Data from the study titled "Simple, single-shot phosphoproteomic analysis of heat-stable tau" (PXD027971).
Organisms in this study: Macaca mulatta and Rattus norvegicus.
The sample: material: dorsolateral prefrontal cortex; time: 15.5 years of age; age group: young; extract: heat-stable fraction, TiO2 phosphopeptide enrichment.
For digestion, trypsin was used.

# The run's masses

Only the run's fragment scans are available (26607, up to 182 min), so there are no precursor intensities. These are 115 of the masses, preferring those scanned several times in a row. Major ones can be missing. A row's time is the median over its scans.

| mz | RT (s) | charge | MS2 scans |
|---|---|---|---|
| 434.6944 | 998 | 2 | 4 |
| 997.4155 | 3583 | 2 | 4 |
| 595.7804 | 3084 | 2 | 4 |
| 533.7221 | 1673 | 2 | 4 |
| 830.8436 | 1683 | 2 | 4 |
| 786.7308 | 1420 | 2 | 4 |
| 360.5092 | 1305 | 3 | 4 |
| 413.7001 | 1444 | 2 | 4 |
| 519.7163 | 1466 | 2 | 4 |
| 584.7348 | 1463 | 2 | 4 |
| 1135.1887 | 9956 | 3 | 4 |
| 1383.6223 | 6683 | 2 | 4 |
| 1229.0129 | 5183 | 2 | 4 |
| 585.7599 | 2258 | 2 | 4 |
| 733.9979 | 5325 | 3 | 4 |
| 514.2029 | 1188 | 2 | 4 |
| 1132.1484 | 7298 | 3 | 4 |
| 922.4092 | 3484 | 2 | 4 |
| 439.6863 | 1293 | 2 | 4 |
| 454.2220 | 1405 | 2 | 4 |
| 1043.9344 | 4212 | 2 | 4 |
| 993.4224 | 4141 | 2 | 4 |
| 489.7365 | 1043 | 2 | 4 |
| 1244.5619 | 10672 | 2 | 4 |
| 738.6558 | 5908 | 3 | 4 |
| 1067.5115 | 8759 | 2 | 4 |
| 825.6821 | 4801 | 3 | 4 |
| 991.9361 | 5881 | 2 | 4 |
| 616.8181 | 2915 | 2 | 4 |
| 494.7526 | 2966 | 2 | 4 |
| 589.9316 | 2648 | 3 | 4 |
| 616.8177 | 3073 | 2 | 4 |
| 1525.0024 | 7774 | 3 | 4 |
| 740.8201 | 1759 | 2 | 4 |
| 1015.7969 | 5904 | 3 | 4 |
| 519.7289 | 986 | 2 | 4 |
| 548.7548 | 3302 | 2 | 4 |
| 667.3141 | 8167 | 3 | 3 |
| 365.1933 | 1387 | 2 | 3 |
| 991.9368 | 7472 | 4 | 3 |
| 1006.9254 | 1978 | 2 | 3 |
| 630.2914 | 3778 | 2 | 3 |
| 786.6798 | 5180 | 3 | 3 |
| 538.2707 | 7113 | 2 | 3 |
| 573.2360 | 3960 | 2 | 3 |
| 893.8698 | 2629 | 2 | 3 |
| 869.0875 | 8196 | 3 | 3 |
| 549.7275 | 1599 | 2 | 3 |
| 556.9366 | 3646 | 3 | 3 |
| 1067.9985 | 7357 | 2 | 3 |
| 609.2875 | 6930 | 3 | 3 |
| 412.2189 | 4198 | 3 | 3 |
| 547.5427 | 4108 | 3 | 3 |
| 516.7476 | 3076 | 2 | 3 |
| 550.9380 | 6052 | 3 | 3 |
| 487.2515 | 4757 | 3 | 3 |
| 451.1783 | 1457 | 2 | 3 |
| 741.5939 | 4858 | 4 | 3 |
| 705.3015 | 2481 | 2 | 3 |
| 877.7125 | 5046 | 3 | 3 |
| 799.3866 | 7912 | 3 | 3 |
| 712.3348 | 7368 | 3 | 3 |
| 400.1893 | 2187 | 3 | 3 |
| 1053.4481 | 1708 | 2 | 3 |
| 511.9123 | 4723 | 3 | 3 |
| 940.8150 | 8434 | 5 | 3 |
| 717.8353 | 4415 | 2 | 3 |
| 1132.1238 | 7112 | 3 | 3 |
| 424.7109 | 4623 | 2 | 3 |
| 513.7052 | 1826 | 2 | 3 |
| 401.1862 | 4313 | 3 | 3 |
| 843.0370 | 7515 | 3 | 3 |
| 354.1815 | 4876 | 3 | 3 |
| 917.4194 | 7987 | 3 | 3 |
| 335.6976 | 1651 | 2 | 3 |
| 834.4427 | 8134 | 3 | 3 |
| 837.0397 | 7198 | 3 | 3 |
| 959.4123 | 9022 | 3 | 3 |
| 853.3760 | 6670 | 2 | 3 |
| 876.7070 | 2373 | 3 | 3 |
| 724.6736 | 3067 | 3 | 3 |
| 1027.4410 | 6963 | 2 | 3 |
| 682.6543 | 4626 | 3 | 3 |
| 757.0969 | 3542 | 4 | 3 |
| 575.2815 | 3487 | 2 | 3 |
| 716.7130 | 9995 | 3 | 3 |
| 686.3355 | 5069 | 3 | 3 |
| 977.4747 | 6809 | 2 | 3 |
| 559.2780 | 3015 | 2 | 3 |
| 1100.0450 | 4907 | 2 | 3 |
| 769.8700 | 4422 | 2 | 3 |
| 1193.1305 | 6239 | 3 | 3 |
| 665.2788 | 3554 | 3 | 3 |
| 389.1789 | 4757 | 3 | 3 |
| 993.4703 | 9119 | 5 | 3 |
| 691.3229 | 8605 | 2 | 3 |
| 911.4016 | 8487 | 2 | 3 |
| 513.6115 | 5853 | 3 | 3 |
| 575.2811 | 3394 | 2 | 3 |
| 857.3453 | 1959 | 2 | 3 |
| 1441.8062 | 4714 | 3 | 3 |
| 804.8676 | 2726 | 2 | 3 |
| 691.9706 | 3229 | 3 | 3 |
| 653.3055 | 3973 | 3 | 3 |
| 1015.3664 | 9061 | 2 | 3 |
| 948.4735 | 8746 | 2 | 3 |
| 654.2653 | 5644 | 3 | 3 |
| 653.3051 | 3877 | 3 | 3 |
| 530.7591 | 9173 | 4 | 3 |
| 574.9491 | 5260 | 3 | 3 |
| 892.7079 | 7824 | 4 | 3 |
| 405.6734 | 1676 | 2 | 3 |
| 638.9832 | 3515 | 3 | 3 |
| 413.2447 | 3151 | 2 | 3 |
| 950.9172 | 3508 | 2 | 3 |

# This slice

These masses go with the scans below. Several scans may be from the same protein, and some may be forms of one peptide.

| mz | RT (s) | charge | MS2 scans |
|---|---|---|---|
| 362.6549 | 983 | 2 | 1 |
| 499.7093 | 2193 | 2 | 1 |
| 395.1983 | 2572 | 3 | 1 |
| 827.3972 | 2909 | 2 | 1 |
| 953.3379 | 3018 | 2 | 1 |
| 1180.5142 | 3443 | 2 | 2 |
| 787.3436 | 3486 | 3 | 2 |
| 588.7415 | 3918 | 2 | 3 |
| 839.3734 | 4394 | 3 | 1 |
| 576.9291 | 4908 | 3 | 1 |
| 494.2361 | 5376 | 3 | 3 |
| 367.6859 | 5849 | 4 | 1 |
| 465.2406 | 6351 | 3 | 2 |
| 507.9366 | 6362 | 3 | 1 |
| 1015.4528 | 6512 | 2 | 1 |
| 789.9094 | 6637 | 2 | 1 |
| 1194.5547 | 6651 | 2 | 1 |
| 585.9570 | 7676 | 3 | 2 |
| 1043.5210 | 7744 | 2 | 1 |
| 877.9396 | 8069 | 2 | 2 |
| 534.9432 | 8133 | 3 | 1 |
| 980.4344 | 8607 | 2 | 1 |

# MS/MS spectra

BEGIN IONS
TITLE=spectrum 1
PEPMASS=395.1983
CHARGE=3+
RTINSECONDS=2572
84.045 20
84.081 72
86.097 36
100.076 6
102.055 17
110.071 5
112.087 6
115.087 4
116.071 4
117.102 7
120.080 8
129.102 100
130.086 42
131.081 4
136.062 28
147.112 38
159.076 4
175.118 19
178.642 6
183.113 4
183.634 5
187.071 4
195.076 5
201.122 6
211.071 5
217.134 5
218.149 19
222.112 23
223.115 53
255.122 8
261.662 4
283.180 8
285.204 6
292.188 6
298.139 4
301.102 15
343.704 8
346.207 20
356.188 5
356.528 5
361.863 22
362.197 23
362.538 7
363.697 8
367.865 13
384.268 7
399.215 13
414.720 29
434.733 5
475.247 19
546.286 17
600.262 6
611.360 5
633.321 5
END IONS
Peak labels:
m/z 147.112: y1
m/z 218.149: y2
m/z 346.207: y4
m/z 475.247: y5
m/z 546.286: y6
m/z 633.321: y7
m/z 285.204: b2
m/z 384.268: b3
m/z 129.102: y1-H2O
m/z 130.086: y1-NH3
m/z 201.122: y2-NH3
m/z 183.634: b3-H2O(2+)
m/z 611.360: b6-H3PO4
m/z 399.215: b8-H3PO4(2+)
m/z 434.733: b9-H3PO4(2+)
m/z 362.538: precursor-H3PO4(3+)
m/z 84.045: Imm-E-H2O
m/z 84.081: Imm-K-NH3
m/z 102.055: Imm-E
m/z 112.087: Imm-R-NH3
Candidate peptides:
* RKVS[Phospho]SAEGAAK (80%)
* RKVSS[Phospho]AEGAAK (20%)
Positional isomers that this scan does not fully resolve.
Protein: High mobility group nucleosome binding domain 1 (HMGN1, A0A1D5RJ15)

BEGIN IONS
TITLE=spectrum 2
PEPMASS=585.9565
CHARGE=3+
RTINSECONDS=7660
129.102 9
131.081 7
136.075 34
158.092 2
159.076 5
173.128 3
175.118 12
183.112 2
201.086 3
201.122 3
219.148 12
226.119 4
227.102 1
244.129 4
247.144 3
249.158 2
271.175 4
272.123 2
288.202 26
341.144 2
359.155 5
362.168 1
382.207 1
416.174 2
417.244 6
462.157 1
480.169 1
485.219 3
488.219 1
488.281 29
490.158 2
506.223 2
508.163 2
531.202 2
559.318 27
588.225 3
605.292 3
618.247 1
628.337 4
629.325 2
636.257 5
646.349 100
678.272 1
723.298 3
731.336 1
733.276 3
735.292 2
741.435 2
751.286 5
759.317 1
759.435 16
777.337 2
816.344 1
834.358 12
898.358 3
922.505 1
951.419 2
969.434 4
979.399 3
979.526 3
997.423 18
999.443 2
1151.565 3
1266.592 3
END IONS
Peak labels: no assignments
Candidate peptides: none found

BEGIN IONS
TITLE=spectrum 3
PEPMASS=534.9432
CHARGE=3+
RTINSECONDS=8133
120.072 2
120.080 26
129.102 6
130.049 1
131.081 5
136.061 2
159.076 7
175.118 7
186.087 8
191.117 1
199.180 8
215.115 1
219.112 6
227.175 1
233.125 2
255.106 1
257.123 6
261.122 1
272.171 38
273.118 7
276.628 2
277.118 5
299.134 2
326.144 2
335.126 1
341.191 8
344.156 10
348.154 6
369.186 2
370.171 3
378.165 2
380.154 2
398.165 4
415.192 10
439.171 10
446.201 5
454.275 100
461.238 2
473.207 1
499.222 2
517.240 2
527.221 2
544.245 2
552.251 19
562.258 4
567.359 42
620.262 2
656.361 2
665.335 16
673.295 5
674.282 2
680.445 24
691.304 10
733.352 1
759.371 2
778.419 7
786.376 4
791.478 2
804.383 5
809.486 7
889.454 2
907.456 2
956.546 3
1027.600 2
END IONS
Peak labels:
m/z 175.118: y1
m/z 439.171: y3
m/z 552.251: y4
m/z 276.628: y4(2+)
m/z 665.335: y5
m/z 499.222: y8(2+)
m/z 341.191: y3-H3PO4
m/z 454.275: y4-H3PO4
m/z 567.359: y5-H3PO4
m/z 186.087: internal GQ
m/z 199.180: internal II-CO
m/z 227.175: internal II
m/z 446.201: internal GQM[Oxidation]I
Candidate peptides:
* KVKSYGQM[Oxidation]IIPS[Phospho]R (30%)
* other (70%)
Protein: Serine/arginine repetitive matrix 5 (EGK_10698, G7NM83), if the peptide is right

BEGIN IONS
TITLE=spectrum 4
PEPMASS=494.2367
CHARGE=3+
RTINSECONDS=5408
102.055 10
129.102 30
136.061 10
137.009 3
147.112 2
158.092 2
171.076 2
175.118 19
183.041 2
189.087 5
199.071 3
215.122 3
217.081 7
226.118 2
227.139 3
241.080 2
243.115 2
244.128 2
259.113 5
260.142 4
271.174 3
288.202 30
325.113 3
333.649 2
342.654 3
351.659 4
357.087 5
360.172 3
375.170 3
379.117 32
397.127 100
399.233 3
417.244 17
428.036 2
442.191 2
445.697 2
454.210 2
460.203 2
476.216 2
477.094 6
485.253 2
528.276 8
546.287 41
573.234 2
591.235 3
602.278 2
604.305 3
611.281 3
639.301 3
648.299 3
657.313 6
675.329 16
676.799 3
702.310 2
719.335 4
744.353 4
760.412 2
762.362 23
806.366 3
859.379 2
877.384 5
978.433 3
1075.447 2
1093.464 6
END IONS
Peak labels:
m/z 175.118: y1
m/z 288.202: y2
m/z 417.244: y3
m/z 546.287: y4
m/z 675.329: y5
m/z 762.362: y6
m/z 877.384: y7
m/z 978.433: y8
m/z 1093.464: y9
m/z 611.281: y10(2+)
m/z 676.799: y11(2+)
m/z 260.142: b2
m/z 604.305: b5
m/z 719.335: b6
m/z 360.172: b6(2+)
m/z 806.366: b7
m/z 158.092: y1-NH3
m/z 271.174: y2-NH3
m/z 399.233: y3-H2O
m/z 528.276: y4-H2O
m/z 657.313: y5-H2O
m/z 744.353: y6-H2O
m/z 859.379: y7-H2O
m/z 1075.447: y9-H2O
m/z 602.278: y10-H2O(2+)
m/z 243.115: b2-NH3
m/z 485.253: b4-H2O
m/z 702.310: b6-NH3
m/z 351.659: b6-NH3(2+)
m/z 189.087: internal DT-CO
m/z 199.071: internal DT-H2O
m/z 217.081: internal DT
m/z 244.128: internal KD
m/z 375.170: internal MKD
m/z 460.203: internal KDTD
m/z 476.216: internal MKDT
m/z 102.055: Imm-E
Candidate peptides:
* KMKDTDSEEEIR (99%)
Protein: Calmodulin-1 (Calm1, P0DP29, Rattus norvegicus) (or a close relative)

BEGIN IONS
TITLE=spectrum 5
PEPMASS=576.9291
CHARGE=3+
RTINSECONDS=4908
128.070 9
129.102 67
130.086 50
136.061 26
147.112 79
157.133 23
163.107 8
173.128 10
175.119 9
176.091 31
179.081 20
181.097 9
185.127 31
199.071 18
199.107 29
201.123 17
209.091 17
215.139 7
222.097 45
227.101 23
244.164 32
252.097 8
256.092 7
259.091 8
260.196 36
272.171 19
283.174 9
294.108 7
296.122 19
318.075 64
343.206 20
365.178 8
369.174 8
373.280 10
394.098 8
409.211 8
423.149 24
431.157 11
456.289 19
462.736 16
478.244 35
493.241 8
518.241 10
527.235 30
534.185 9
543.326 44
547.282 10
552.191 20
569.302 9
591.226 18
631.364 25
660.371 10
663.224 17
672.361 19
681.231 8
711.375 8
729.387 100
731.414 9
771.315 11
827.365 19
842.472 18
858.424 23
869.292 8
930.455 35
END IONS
Peak labels:
m/z 175.119: y1
m/z 272.171: y2
m/z 343.206: y3
m/z 456.289: y4
m/z 543.326: y5
m/z 672.361: y6
m/z 729.387: y7
m/z 842.472: y8
m/z 711.375: y7-H2O
m/z 591.226: b5-H3PO4
m/z 296.122: b5-H3PO4(2+)
m/z 869.292: b7-H2O
Candidate peptides:
* TRS[Phospho]PS[Phospho]PTLGESLAPR (75%)
* T[Phospho]RSPS[Phospho]PTLGESLAPR (15%)
* T[Phospho]RS[Phospho]PSPTLGESLAPR (10%)
Positional isomers that this scan does not fully resolve.
Protein: Pleckstrin homology-like domain family B member 1 (PHLDB1, A0A1D5Q863)

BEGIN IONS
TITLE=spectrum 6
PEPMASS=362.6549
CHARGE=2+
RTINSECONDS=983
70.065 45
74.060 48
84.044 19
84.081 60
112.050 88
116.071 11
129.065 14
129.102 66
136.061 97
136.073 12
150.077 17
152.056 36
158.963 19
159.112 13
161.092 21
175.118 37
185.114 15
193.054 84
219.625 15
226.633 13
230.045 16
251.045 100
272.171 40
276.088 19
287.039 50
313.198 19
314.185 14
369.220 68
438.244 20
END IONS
Peak labels: no assignments
Candidate peptides: no peptide assigned

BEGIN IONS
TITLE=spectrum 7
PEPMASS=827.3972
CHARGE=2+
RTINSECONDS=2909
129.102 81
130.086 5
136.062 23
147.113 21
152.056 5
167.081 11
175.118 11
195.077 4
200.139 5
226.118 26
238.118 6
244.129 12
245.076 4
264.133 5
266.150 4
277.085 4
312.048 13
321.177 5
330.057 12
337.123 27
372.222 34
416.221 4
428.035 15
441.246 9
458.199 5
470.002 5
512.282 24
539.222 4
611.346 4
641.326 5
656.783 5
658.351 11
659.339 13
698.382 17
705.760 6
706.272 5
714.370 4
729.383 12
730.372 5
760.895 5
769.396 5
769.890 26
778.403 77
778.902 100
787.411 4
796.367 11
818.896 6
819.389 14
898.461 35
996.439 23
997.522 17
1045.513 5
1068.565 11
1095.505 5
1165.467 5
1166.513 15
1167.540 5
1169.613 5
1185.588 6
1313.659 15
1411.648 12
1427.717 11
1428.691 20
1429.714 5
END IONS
Peak labels:
m/z 147.113: y1
m/z 372.222: y3
m/z 539.222: y4
m/z 996.439: y9
m/z 1095.505: y10
m/z 1411.648: y14
m/z 658.351: b7
m/z 729.383: b8
m/z 129.102: y1-H2O
m/z 130.086: y1-NH3
m/z 441.246: y4-H3PO4
m/z 512.282: y5-H3PO4
m/z 611.346: y6-H3PO4
m/z 698.382: y7-H3PO4
m/z 898.461: y9-H3PO4
m/z 997.522: y10-H3PO4
m/z 1068.565: y11-H3PO4
m/z 1169.613: y12-H3PO4
m/z 1313.659: y14-H3PO4
m/z 1427.717: y15-H3PO4
m/z 226.118: b2-NH3
m/z 641.326: b7-NH3
m/z 778.403: precursor-H3PO4(2+)
m/z 778.902: precursor-H3PO4(2+) iso1
Candidate peptides:
* KNGSTAVAESVAS[Phospho]PQK (99%)
Protein: TP53-binding protein 1 (TP53BP1, H9EW55)

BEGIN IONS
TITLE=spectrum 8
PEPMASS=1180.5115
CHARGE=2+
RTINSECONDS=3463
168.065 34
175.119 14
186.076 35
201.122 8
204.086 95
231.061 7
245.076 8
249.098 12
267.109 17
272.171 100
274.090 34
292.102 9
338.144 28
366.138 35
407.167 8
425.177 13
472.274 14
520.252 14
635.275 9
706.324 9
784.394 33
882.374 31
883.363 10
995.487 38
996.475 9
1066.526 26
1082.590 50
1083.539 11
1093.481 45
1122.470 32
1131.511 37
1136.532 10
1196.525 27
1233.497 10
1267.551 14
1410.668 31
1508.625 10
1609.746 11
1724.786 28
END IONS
Peak labels:
m/z 175.119: y1
m/z 272.171: y2
m/z 882.374: y8
m/z 1093.481: y10
m/z 1508.625: y15
m/z 267.109: b2
m/z 338.144: b3
m/z 425.177: b4
m/z 1196.525: b12
m/z 1267.551: b13
m/z 784.394: y8-H3PO4
m/z 995.487: y10-H3PO4
m/z 1066.526: y11-H3PO4
m/z 1410.668: y15-H3PO4
m/z 1609.746: y17-H3PO4
m/z 1724.786: y18-H3PO4
m/z 249.098: b2-H2O
m/z 407.167: b4-H2O
m/z 520.252: b5-H2O
m/z 635.275: b6-H2O
m/z 706.324: b7-H2O
m/z 1131.511: precursor-H3PO4(2+)
m/z 201.122: internal SI
Candidate peptides:
* EHASIDAQSGAEAPNPSTSAS[Phospho]PR (85%)
* EHASIDAQSGAEAPNPSTS[Phospho]ASPR (5%)
Positional isomers that this scan does not fully resolve.
Protein: NAD-dependent protein deacetylase (SIRT2, H9YXU3)

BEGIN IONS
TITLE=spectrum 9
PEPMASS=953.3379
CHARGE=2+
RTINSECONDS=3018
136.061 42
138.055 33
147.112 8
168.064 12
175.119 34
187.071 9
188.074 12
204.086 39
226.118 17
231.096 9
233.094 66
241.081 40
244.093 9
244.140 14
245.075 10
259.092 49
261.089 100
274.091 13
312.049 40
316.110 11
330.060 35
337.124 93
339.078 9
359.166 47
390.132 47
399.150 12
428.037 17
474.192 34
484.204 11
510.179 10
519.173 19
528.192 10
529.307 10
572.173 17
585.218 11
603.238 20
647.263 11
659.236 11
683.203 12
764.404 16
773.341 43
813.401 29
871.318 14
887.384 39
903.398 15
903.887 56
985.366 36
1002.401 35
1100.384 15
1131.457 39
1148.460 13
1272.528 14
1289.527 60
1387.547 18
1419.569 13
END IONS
Peak labels:
m/z 175.119: y1
m/z 572.173: y4
m/z 871.318: y7
m/z 985.366: y8
m/z 1100.384: y9
m/z 261.089: b2
m/z 390.132: b3
m/z 519.173: b4
m/z 244.140: y2-H3PO4
m/z 359.166: y3-H3PO4
m/z 474.192: y4-H3PO4
m/z 603.238: y5-H3PO4
m/z 683.203: y5-H2O
m/z 773.341: y7-H3PO4
m/z 887.384: y8-H3PO4
m/z 1002.401: y9-H3PO4
m/z 1131.457: y10-H3PO4
m/z 1289.527: y12-H3PO4
m/z 659.236: b6-H2O
m/z 233.094: a2
m/z 187.071: internal EG
m/z 231.096: internal TE
m/z 241.081: internal EE-H2O
m/z 245.075: internal ED
m/z 259.092: internal EE
m/z 316.110: internal EEG
Candidate peptides:
* MEEEGTEDNGLEDDS[Phospho]R (99%)
Protein: a variant or close relative of Scaffold attachment factor B1 isoform 2 (H9FY80)

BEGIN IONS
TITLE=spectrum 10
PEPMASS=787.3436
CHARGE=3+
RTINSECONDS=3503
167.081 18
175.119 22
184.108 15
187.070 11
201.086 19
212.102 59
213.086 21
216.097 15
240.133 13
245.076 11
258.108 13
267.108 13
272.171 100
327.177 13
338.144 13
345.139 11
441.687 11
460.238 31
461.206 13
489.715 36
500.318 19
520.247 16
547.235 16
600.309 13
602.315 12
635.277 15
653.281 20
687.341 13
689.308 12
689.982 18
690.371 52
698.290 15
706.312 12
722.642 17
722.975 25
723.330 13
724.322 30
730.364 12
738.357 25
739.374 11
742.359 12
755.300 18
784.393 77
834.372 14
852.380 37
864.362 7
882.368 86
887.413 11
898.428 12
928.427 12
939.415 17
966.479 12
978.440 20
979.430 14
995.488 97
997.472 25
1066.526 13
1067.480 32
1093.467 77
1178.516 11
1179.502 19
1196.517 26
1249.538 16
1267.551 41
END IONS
The same neutral mass as scan 8, at another charge. Recurring here: scan 8's b2, b3, b12, b13, y1, y2, y8 and y10.
Peak labels:
m/z 175.119: y1
m/z 272.171: y2
m/z 698.290: y6
m/z 882.368: y8
m/z 441.687: y8(2+)
m/z 1093.467: y10
m/z 547.235: y10(2+)
m/z 267.108: b2
m/z 338.144: b3
m/z 653.281: b6
m/z 724.322: b7
m/z 852.380: b8
m/z 939.415: b9
m/z 1067.480: b11
m/z 1196.517: b12
m/z 1267.551: b13
m/z 600.309: y6-H3PO4
m/z 687.341: y7-H3PO4
m/z 784.393: y8-H3PO4
m/z 864.362: y8-H2O
m/z 898.428: y9-H3PO4
m/z 995.488: y10-H3PO4
m/z 1066.526: y11-H3PO4
m/z 520.247: b5-H2O
m/z 635.277: b6-H2O
m/z 706.312: b7-H2O
m/z 834.372: b8-H2O
m/z 461.206: b9-H2O(2+)
m/z 489.715: b10-H2O(2+)
m/z 1178.516: b12-H2O
m/z 1179.502: b12-NH3
m/z 1249.538: b13-H2O
m/z 184.108: internal PN-CO
m/z 187.070: internal DA
m/z 201.086: internal AE
m/z 212.102: internal PN
m/z 216.097: internal QS
m/z 258.108: internal GAE
m/z 345.139: internal SGAE
Candidate peptides:
* EHASIDAQSGAEAPNPSTSAS[Phospho]PR (80%)
* EHASIDAQSGAEAPNPSTS[Phospho]ASPR (10%)
* EHASIDAQSGAEAPNPST[Phospho]SASPR (5%)
Positional isomers that this scan does not fully resolve.
Protein: NAD-dependent protein deacetylase (SIRT2, H9YXU3)

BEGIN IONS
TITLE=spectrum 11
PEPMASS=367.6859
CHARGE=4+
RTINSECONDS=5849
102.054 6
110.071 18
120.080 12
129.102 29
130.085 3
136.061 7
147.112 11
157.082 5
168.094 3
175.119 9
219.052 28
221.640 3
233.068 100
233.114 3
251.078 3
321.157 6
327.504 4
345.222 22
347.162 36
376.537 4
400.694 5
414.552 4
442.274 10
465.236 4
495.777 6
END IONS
Peak labels:
m/z 175.119: y1
m/z 345.222: y3
m/z 442.274: y4
m/z 221.640: y4(2+)
m/z 495.777: y9-H3PO4(2+)
m/z 102.054: Imm-E
m/z 110.071: Imm-H
Candidate peptides:
* KGGHERPPS[Phospho]PGLR (75%)
* other (25%)
Protein: Pleckstrin homology-like domain family B member 1 (PHLDB1, A0A1D5Q863), if the peptide is right

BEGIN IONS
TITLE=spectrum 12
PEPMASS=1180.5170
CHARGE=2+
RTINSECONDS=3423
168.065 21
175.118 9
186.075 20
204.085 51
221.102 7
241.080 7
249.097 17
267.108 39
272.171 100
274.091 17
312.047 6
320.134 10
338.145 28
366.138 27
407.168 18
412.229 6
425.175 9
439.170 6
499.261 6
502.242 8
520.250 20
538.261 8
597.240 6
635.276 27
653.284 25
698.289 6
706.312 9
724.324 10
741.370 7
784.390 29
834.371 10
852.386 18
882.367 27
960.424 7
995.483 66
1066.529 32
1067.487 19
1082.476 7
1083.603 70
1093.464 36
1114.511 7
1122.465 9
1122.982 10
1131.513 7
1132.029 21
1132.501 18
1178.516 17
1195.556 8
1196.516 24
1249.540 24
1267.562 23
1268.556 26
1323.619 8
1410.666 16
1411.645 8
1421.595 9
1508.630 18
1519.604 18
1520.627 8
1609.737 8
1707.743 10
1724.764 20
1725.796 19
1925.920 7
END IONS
The same precursor as scan 8. Shared peaks include that scan's b4, b12, b13, y1, y2, y8, y10 and y15.
Peak labels:
m/z 175.118: y1
m/z 272.171: y2
m/z 439.170: y3
m/z 597.240: y5
m/z 698.289: y6
m/z 882.367: y8
m/z 1093.464: y10
m/z 1421.595: y14
m/z 1508.630: y15
m/z 1707.743: y17
m/z 267.108: b2
m/z 338.145: b3
m/z 425.175: b4
m/z 538.261: b5
m/z 653.284: b6
m/z 724.324: b7
m/z 852.386: b8
m/z 1067.487: b11
m/z 1196.516: b12
m/z 1267.562: b13
m/z 412.229: y4-H3PO4
m/z 499.261: y5-H3PO4
m/z 784.390: y8-H3PO4
m/z 995.483: y10-H3PO4
m/z 1066.529: y11-H3PO4
m/z 1195.556: y12-H3PO4
m/z 1323.619: y14-H3PO4
m/z 1410.666: y15-H3PO4
m/z 1609.737: y17-H3PO4
m/z 1724.764: y18-H3PO4
m/z 249.097: b2-H2O
m/z 320.134: b3-H2O
m/z 407.168: b4-H2O
m/z 520.250: b5-H2O
m/z 635.276: b6-H2O
m/z 706.312: b7-H2O
m/z 834.371: b8-H2O
m/z 1178.516: b12-H2O
m/z 1249.540: b13-H2O
m/z 1131.513: precursor-H3PO4(2+)
m/z 1268.556: b13 iso1
Candidate peptides:
* EHASIDAQSGAEAPNPSTSAS[Phospho]PR (99%)
Protein: NAD-dependent protein deacetylase (SIRT2, H9YXU3)

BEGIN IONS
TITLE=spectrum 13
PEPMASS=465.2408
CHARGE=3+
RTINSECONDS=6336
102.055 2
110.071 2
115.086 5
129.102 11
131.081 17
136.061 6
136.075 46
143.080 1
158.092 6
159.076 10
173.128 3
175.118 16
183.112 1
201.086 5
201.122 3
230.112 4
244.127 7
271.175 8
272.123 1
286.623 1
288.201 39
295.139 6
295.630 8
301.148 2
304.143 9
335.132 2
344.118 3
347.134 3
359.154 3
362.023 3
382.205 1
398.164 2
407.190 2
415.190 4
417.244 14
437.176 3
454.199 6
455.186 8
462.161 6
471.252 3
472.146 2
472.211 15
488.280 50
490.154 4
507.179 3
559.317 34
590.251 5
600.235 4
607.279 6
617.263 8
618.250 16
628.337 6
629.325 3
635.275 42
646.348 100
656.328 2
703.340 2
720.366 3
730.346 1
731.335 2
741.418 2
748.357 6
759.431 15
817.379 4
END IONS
Peak labels:
m/z 175.118: y1
m/z 288.201: y2
m/z 417.244: y3
m/z 488.280: y4
m/z 559.317: y5
m/z 646.348: y6
m/z 759.431: y7
m/z 244.127: b2
m/z 301.148: b3
m/z 415.190: b4
m/z 472.211: b5
m/z 635.275: b6
m/z 748.357: b7
m/z 158.092: y1-NH3
m/z 271.175: y2-NH3
m/z 471.252: y4-NH3
m/z 628.337: y6-H2O
m/z 629.325: y6-NH3
m/z 741.418: y7-H2O
m/z 398.164: b4-NH3
m/z 454.199: b5-H2O
m/z 455.186: b5-NH3
m/z 617.263: b6-H2O
m/z 618.250: b6-NH3
m/z 730.346: b7-H2O
m/z 731.335: b7-NH3
m/z 817.379: b8-H2O
m/z 607.279: a6
m/z 720.366: a7
m/z 115.086: internal AA-CO
m/z 131.081: internal SA-CO
m/z 143.080: internal AA
m/z 159.076: internal SA
m/z 173.128: internal IS-CO
m/z 183.112: internal IS-H2O
m/z 201.086: internal AE
m/z 201.122: internal IS
m/z 230.112: internal SAA
m/z 272.123: internal AAE
m/z 335.132: internal NGY
m/z 344.118: internal DGNG
m/z 359.154: internal SAAE
m/z 102.055: Imm-E
m/z 136.075: Imm-Y
Candidate peptides:
* KDGNGYISAAELR (99%)
Protein: Calmodulin-1 (Calm1, P0DP29, Rattus norvegicus)

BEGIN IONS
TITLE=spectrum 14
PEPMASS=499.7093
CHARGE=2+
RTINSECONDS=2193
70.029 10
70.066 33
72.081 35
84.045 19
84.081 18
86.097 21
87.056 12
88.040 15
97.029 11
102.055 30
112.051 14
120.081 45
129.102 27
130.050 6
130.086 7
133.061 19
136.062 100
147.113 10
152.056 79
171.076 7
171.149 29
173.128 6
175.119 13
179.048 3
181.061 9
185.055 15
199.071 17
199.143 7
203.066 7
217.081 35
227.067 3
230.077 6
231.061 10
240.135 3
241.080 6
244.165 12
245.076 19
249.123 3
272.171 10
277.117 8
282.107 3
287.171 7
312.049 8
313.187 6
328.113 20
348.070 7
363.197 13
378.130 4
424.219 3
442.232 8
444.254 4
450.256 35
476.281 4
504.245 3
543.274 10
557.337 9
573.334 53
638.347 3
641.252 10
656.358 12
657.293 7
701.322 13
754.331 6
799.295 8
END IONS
Peak labels: no assignments
Candidate peptides: unassigned

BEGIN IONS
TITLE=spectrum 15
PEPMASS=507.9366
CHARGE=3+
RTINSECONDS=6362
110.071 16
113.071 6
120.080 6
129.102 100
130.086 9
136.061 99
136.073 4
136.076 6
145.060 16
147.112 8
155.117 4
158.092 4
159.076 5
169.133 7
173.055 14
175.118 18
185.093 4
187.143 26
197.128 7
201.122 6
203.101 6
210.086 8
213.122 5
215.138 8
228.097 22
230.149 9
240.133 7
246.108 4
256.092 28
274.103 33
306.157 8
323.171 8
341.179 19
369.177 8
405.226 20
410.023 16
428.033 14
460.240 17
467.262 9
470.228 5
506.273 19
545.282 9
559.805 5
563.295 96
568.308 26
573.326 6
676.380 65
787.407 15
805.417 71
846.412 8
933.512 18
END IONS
Peak labels:
m/z 175.118: y1
m/z 306.157: y2
m/z 405.226: y3
m/z 506.273: y4
m/z 563.295: y5
m/z 676.380: y6
m/z 805.417: y7
m/z 933.512: y8
m/z 467.262: y8(2+)
m/z 568.308: y10(2+)
m/z 173.055: b2
m/z 274.103: b3
m/z 846.412: b8
m/z 158.092: y1-NH3
m/z 545.282: y5-H2O
m/z 787.407: y7-H2O
m/z 256.092: b3-H2O
m/z 369.177: b4-H2O
m/z 470.228: b5-H2O
m/z 145.060: a2
m/z 246.108: a3
m/z 159.076: internal GT
m/z 185.093: internal TT-H2O
m/z 187.143: internal TI-CO
m/z 197.128: internal TI-H2O
m/z 201.122: internal TV
m/z 203.101: internal TT
m/z 215.138: internal TI
m/z 230.149: internal TK
m/z 460.240: internal TTKE
Candidate peptides:
* DGTITTKELGTVMR (99%)
Protein: Calmodulin-1 (Calm1, P0DP29, Rattus norvegicus)

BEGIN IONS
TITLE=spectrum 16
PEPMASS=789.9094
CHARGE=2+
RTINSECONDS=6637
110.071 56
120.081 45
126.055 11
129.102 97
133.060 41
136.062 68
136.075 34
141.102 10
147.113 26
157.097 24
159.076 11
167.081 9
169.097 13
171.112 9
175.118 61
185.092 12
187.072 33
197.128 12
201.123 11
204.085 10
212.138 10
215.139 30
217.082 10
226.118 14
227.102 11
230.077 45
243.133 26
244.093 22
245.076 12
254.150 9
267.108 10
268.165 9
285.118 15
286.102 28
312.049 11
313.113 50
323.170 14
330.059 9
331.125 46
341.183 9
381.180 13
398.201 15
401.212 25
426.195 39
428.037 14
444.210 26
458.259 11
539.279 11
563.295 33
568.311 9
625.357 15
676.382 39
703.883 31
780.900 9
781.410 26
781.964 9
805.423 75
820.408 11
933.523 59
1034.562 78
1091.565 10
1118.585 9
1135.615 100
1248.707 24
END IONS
Compared with scan 15, the neutral mass is about 57.02 Da heavier. Shared peaks include scan 15's y1, y5, y6, y7, y8 and y10(2+). Shifted by that mass: that scan's b2 to 230.077 (b3 here), b3 to 331.125 (b4 here).
Peak labels:
m/z 175.118: y1
m/z 563.295: y5
m/z 676.382: y6
m/z 805.423: y7
m/z 933.523: y8
m/z 1034.562: y9
m/z 1135.615: y10
m/z 568.311: y10(2+)
m/z 1248.707: y11
m/z 703.883: y13(2+)
m/z 230.077: b3
m/z 331.125: b4
m/z 444.210: b5
m/z 458.259: y8-H2O(2+)
m/z 1118.585: y10-NH3
m/z 313.113: b4-H2O
m/z 426.195: b5-H2O
m/z 780.900: precursor-H2O(2+)
m/z 781.410: precursor-NH3(2+)
m/z 159.076: internal GT
m/z 171.112: internal LG
m/z 197.128: internal TI-H2O
m/z 201.123: internal TV
m/z 215.139: internal TI
m/z 243.133: internal EL
Candidate peptides:
* GDGTITTKELGTVMR (99%)
Protein: Calmodulin-1 (Calm1, P0DP29, Rattus norvegicus)

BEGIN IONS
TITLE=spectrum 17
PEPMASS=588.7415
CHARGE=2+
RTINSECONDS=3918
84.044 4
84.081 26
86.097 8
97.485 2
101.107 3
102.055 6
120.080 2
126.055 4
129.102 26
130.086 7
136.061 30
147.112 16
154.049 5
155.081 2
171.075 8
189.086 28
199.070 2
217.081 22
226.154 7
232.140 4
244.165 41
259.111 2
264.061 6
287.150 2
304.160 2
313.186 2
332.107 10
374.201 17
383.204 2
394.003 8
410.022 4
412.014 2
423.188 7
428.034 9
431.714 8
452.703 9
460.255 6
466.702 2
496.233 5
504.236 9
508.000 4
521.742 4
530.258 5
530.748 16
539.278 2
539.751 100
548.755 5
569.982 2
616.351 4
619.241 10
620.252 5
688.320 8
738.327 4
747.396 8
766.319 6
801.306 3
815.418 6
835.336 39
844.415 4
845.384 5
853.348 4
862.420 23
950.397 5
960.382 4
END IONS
Peak labels:
m/z 147.112: y1
m/z 244.165: y2
m/z 423.188: y6(2+)
m/z 217.081: b2
m/z 332.107: b3
m/z 619.241: b5
m/z 766.319: b6
m/z 129.102: y1-H2O
m/z 130.086: y1-NH3
m/z 226.154: y2-H2O
m/z 313.186: y3-H3PO4
m/z 460.255: y4-H3PO4
m/z 616.351: y5-H3PO4
m/z 747.396: y6-H3PO4
m/z 374.201: y6-H3PO4(2+)
m/z 862.420: y7-H3PO4
m/z 431.714: y7-H3PO4(2+)
m/z 496.233: y8-H3PO4(2+)
m/z 199.070: b2-H2O
m/z 835.336: b7-H3PO4
m/z 466.702: b8-H3PO4(2+)
m/z 189.086: a2
m/z 539.751: precursor-H3PO4(2+)
m/z 84.044: Imm-E-H2O
m/z 84.081: Imm-K-NH3
m/z 101.107: Imm-K
m/z 102.055: Imm-E
m/z 120.080: Imm-F
Candidate peptides:
* SEDMRFS[Phospho]PK (99%)
Protein: TP53-binding protein 1 (TP53BP1, H9EW55)

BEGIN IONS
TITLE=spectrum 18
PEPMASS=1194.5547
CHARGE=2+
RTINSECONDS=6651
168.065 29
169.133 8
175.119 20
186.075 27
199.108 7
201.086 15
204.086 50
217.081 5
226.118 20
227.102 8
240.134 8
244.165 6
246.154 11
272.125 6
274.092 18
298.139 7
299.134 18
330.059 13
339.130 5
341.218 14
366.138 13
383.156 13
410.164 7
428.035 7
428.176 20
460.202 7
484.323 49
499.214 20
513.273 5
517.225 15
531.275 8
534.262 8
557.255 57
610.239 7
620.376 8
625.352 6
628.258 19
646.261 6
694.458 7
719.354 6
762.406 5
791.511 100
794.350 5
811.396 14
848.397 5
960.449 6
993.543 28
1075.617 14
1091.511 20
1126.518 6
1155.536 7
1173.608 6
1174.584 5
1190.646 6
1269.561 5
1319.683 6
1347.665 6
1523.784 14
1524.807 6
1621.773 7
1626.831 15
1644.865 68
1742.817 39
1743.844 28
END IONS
Peak labels:
m/z 175.119: y1
m/z 484.323: y4
m/z 694.458: y6
m/z 791.511: y7
m/z 1173.608: y10
m/z 1742.817: y15
m/z 517.225: b6
m/z 646.261: b7
m/z 1075.617: y10-H3PO4
m/z 1190.646: y11-H3PO4
m/z 1319.683: y12-H3PO4
m/z 1644.865: y15-H3PO4
m/z 299.134: b4-H2O
m/z 428.176: b5-H2O
m/z 499.214: b6-H2O
m/z 628.258: b7-H2O
m/z 199.108: internal EP-CO
m/z 201.086: internal AE
m/z 226.118: internal QP
m/z 227.102: internal EP
m/z 272.125: internal AEA
m/z 298.139: internal AEP
Candidate peptides:
* SGTAEAEPVEEDS[Phospho]SQPPLPLVR (50%)
* SGTAEAEPVEEDSS[Phospho]QPPLPLVR (40%)
Positional isomers that this scan does not fully resolve.
Protein: TP53-binding protein 1 (TP53BP1, H9EW55)

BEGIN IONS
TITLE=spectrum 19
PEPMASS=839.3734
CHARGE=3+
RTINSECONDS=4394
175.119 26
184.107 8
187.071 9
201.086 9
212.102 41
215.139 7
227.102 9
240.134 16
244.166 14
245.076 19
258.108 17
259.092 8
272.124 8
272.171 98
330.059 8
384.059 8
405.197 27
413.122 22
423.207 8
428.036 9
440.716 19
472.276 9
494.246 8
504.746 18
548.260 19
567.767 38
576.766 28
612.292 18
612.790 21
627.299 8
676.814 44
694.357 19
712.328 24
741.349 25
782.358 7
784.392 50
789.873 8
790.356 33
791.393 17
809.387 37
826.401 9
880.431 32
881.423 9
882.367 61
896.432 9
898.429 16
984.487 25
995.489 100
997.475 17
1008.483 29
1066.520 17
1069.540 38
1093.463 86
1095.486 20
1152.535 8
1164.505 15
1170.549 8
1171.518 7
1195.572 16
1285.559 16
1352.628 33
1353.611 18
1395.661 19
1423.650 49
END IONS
Compared with scan 12, this peptide measures about 156.08 Da heavier. Recurring here: scan 12's y1, y2, y8 and y10. Moved by the same mass: that scan's b5 to 694.357 (b6 here), b8 to 1008.483 (b9 here), b13 to 1423.650 (b14 here).
Peak labels:
m/z 175.119: y1
m/z 272.171: y2
m/z 882.367: y8
m/z 1093.463: y10
m/z 1164.505: y11
m/z 423.207: b3
m/z 494.246: b4
m/z 694.357: b6
m/z 809.387: b7
m/z 405.197: b7(2+)
m/z 880.431: b8
m/z 440.716: b8(2+)
m/z 1008.483: b9
m/z 504.746: b9(2+)
m/z 548.260: b10(2+)
m/z 1152.535: b11
m/z 576.766: b11(2+)
m/z 612.292: b12(2+)
m/z 1352.628: b13
m/z 676.814: b13(2+)
m/z 1423.650: b14
m/z 712.328: b14(2+)
m/z 784.392: y8-H3PO4
m/z 898.429: y9-H3PO4
m/z 995.489: y10-H3PO4
m/z 1066.520: y11-H3PO4
m/z 1195.572: y12-H3PO4
m/z 567.767: b11-H2O(2+)
m/z 1395.661: a14
m/z 184.107: internal PN-CO
m/z 187.071: internal DA
m/z 201.086: internal AE
m/z 212.102: internal PN
m/z 258.108: internal GAE
m/z 272.124: internal AEA
m/z 612.790: b12(2+) iso1
Candidate peptides:
* REHASIDAQSGAEAPNPSTSAS[Phospho]PR (70%)
* REHASIDAQSGAEAPNPSTS[Phospho]ASPR (15%)
* REHASIDAQSGAEAPNPST[Phospho]SASPR (5%)
Positional isomers that this scan does not fully resolve.
Protein: NAD-dependent protein deacetylase (SIRT2, H9YXU3)

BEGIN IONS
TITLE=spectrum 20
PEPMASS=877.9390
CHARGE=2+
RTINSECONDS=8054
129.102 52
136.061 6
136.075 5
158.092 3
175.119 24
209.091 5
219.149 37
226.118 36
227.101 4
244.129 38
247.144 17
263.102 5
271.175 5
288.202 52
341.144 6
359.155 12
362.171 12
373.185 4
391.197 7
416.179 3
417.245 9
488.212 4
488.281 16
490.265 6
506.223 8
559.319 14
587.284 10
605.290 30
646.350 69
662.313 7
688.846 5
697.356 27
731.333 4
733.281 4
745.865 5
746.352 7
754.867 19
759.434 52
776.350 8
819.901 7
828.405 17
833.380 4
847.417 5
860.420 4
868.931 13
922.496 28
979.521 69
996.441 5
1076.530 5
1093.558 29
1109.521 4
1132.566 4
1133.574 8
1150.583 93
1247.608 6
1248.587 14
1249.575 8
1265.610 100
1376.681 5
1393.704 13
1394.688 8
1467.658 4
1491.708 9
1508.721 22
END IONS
Compared with scan 13, the neutral mass is about 361.16 Da heavier. The peaks in common include that scan's y1, y2, y3, y4, y5, y6 and y7. Shifted by that mass: that scan's b2 to 605.290 (b5 here), b3 to 662.313 (b6 here), b4 to 776.350 (b7 here), b5 to 833.380 (b8 here), b6 to 996.441 (b9 here).
Peak labels:
m/z 175.119: y1
m/z 288.202: y2
m/z 417.245: y3
m/z 488.281: y4
m/z 559.319: y5
m/z 646.350: y6
m/z 759.434: y7
m/z 922.496: y8
m/z 979.521: y9
m/z 1093.558: y10
m/z 1150.583: y11
m/z 1265.610: y12
m/z 1393.704: y13
m/z 697.356: y13(2+)
m/z 1508.721: y14
m/z 754.867: y14(2+)
m/z 828.405: y15(2+)
m/z 247.144: b2
m/z 362.171: b3
m/z 490.265: b4
m/z 605.290: b5
m/z 662.313: b6
m/z 776.350: b7
m/z 833.380: b8
m/z 996.441: b9
m/z 1109.521: b10
m/z 158.092: y1-NH3
m/z 271.175: y2-NH3
m/z 1076.530: y10-NH3
m/z 1132.566: y11-H2O
m/z 1247.608: y12-H2O
m/z 1248.587: y12-NH3
m/z 1376.681: y13-NH3
m/z 688.846: y13-NH3(2+)
m/z 1491.708: y14-NH3
m/z 745.865: y14-H2O(2+)
m/z 746.352: y14-NH3(2+)
m/z 587.284: b5-H2O
m/z 1249.575: b12-H2O
m/z 219.149: a2
m/z 868.931: precursor-H2O(2+)
m/z 244.129: internal DK
m/z 263.102: internal FD
m/z 359.155: internal DKD
m/z 391.197: internal FDK
m/z 416.179: internal DKDG
m/z 506.223: internal FDKD
m/z 136.075: Imm-Y
Candidate peptides:
* VFDKDGNGYISAAELR (99%)
Protein: Calmodulin-1 (Calm1, P0DP29, Rattus norvegicus)

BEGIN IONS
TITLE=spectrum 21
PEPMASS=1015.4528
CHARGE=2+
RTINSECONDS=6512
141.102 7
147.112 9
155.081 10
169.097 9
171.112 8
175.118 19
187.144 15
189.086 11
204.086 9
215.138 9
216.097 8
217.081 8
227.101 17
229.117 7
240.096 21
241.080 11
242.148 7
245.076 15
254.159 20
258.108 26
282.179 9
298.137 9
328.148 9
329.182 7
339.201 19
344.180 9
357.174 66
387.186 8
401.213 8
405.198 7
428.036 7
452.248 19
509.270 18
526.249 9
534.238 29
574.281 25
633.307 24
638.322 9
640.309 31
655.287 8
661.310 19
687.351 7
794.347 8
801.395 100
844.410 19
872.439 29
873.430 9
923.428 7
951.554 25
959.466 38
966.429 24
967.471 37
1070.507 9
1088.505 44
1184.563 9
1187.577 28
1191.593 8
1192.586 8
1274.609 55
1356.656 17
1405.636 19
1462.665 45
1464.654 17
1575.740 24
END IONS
Peak labels:
m/z 147.112: y1
m/z 405.198: y3
m/z 534.238: y4
m/z 633.307: y5
m/z 801.395: y7
m/z 872.439: y8
m/z 959.466: y9
m/z 1088.505: y10
m/z 1187.577: y11
m/z 1274.609: y12
m/z 1405.636: y13
m/z 1462.665: y14
m/z 1575.740: y15
m/z 189.086: b2
m/z 387.186: y3-H2O
m/z 1070.507: y10-H2O
m/z 258.108: b3-H3PO4
m/z 357.174: b4-H3PO4
m/z 844.410: b9-H3PO4
m/z 141.102: internal AP-CO
m/z 169.097: internal AP
m/z 171.112: internal LG
m/z 217.081: internal ES
m/z 229.117: internal VE
m/z 339.201: internal APAV
m/z 526.249: internal PAVEE
m/z 655.287: internal PAVEEE
Candidate peptides:
* TSS[Phospho]VLGMSVESAPAVEEEK (90%)
Protein: TP53-binding protein 1 (TP53BP1, H9EW55)
Probably mixed in: AGLAPETPETPAGASETAQATDLSLSPGGESK, charge 3, m/z 1014.16; its peaks: b3 242.148, y6 574.281, y7 661.310, b10 967.471, b13 1192.586

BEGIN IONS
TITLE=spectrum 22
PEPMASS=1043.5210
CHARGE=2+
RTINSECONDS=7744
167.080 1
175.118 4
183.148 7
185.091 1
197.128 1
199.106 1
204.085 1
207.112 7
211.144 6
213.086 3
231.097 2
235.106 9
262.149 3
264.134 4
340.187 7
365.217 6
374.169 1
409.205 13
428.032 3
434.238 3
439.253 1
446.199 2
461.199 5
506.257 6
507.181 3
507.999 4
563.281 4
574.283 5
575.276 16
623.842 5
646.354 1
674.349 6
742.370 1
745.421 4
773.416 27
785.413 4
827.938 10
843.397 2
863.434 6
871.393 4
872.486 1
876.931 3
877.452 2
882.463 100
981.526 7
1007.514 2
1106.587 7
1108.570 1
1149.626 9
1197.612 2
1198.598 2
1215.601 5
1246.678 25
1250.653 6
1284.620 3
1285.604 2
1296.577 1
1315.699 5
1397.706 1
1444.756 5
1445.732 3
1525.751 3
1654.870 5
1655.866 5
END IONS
Peak labels:
m/z 175.118: y1
m/z 262.149: y2
m/z 575.276: y5
m/z 785.413: y7
m/z 882.463: y8
m/z 981.526: y9
m/z 1149.626: y11
m/z 1246.678: y12
m/z 623.842: y12(2+)
m/z 876.931: y16(2+)
m/z 235.106: b2
m/z 374.169: y3-NH3
m/z 461.199: y4-NH3
m/z 1315.699: y13-H3PO4
m/z 1444.756: y14-H3PO4
m/z 1654.870: y16-H3PO4
m/z 827.938: y16-H3PO4(2+)
m/z 742.370: b7-H3PO4
m/z 1007.514: b10-H3PO4
m/z 1106.587: b11-H3PO4
m/z 207.112: a2
m/z 167.080: internal PS-H2O
m/z 183.148: internal PL-CO
m/z 185.091: internal PS
m/z 197.128: internal VP
m/z 211.144: internal PL
m/z 340.187: internal PLE
m/z 365.217: internal PPAV
m/z 439.253: internal VPLE
m/z 507.181: internal PLES[Phospho]
m/z 1655.866: y16-H3PO4 iso1
Candidate peptides:
* AYVPLES[Phospho]PPAVPPLPSESR (99%)
Protein: Pleckstrin homology domain containing A6 (PLEKHA6, A0A5F7ZHU8)

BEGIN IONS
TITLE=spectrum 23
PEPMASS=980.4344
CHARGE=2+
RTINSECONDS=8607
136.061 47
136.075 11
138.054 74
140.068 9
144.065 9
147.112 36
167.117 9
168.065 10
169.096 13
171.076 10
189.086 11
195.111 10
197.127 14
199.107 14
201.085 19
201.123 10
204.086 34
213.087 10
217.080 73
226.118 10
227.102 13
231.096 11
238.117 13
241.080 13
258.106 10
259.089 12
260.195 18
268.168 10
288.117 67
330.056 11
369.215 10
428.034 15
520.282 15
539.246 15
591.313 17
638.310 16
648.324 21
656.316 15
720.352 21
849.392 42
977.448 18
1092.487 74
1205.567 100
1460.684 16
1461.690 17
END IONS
Peak labels:
m/z 147.112: y1
m/z 260.195: y2
m/z 520.282: y4
m/z 591.313: y5
m/z 720.352: y6
m/z 849.392: y7
m/z 977.448: y8
m/z 1092.487: y9
m/z 1205.567: y10
m/z 217.080: b2
m/z 288.117: b3
m/z 1460.684: y13-H3PO4
m/z 656.316: b7-H3PO4
m/z 189.086: a2
m/z 201.085: internal EA
m/z 231.096: internal EE-CO
m/z 241.080: internal EE-H2O
m/z 258.106: internal QE
m/z 259.089: internal EE
m/z 1461.690: y13-H3PO4 iso1
Candidate peptides:
* SEALS[Phospho]SVLDQEEAMEIK with an M+1 precursor (70%)
* SEALSS[Phospho]VLDQEEAMEIK with an M+1 precursor (30%)
Positional isomers that this scan does not fully resolve.
Protein: TP53-binding protein 1 (TP53BP1, H9EW55)

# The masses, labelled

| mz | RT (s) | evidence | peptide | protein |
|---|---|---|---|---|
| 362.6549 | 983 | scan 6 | unknown | - |
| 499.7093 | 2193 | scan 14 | unknown | - |
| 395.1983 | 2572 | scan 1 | RKVS[Phospho]SAEGAAK (site uncertain) | HMGN1 |
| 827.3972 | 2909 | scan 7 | KNGSTAVAESVAS[Phospho]PQK | TP53BP1 |
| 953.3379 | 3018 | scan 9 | MEEEGTEDNGLEDDS[Phospho]R | a variant or close relative of Scaffold attachment factor B1 isoform 2 (H9FY80) |
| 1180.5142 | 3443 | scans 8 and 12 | EHASIDAQSGAEAPNPSTSAS[Phospho]PR | SIRT2 |
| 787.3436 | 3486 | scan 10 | EHASIDAQSGAEAPNPSTSAS[Phospho]PR (site uncertain) | SIRT2 |
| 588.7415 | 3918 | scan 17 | SEDMRFS[Phospho]PK | TP53BP1 |
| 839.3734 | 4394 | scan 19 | REHASIDAQSGAEAPNPSTSAS[Phospho]PR (site uncertain) | SIRT2 |
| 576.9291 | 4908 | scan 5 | TRS[Phospho]PS[Phospho]PTLGESLAPR (site uncertain) | PHLDB1 |
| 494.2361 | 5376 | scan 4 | KMKDTDSEEEIR | Calm1 (or a close relative) |
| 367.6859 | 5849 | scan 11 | KGGHERPPS[Phospho]PGLR (uncertain) | PHLDB1, if the peptide is right |
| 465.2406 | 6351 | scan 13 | KDGNGYISAAELR | Calm1 |
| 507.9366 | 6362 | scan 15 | DGTITTKELGTVMR | Calm1 |
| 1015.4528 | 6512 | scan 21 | TSS[Phospho]VLGMSVESAPAVEEEK | TP53BP1 |
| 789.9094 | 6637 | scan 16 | GDGTITTKELGTVMR | Calm1 |
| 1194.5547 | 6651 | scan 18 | SGTAEAEPVEEDS[Phospho]SQPPLPLVR (site uncertain) | TP53BP1 |
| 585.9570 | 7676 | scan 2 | unknown | - |
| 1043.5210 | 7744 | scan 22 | AYVPLES[Phospho]PPAVPPLPSESR | PLEKHA6 |
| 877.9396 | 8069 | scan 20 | VFDKDGNGYISAAELR | Calm1 |
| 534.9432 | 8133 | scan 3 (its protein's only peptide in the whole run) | KVKSYGQM[Oxidation]IIPS[Phospho]R (only a guess) | Serine/arginine repetitive matrix 5 (G7NM83), if the peptide is right (rests on one peptide) |
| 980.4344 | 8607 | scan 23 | SEALS[Phospho]SVLDQEEAMEIK with an M+1 precursor (site uncertain) | TP53BP1 |

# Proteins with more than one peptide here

- Scans 4, 13, 15, 16 and 20: 5 peptides of Calmodulin-1 (Calm1, P0DP29, Rattus norvegicus). These scans cover residues 24-38, 76-87 and 92-107 of its 149 residues. 1 of the peptides could also come from a close relative.
- Scans 7, 17, 18, 21 and 23: 5 peptides of TP53-binding protein 1 (TP53BP1, H9EW55). These scans cover residues 122-140, 264-272, 640-656, 823-844 and 1021-1036 of its 1977 residues.
- Scans 8, 10, 12 and 19: 2 peptides of NAD-dependent protein deacetylase (SIRT2, H9YXU3). These scans cover residues 347-370 of its 389 residues.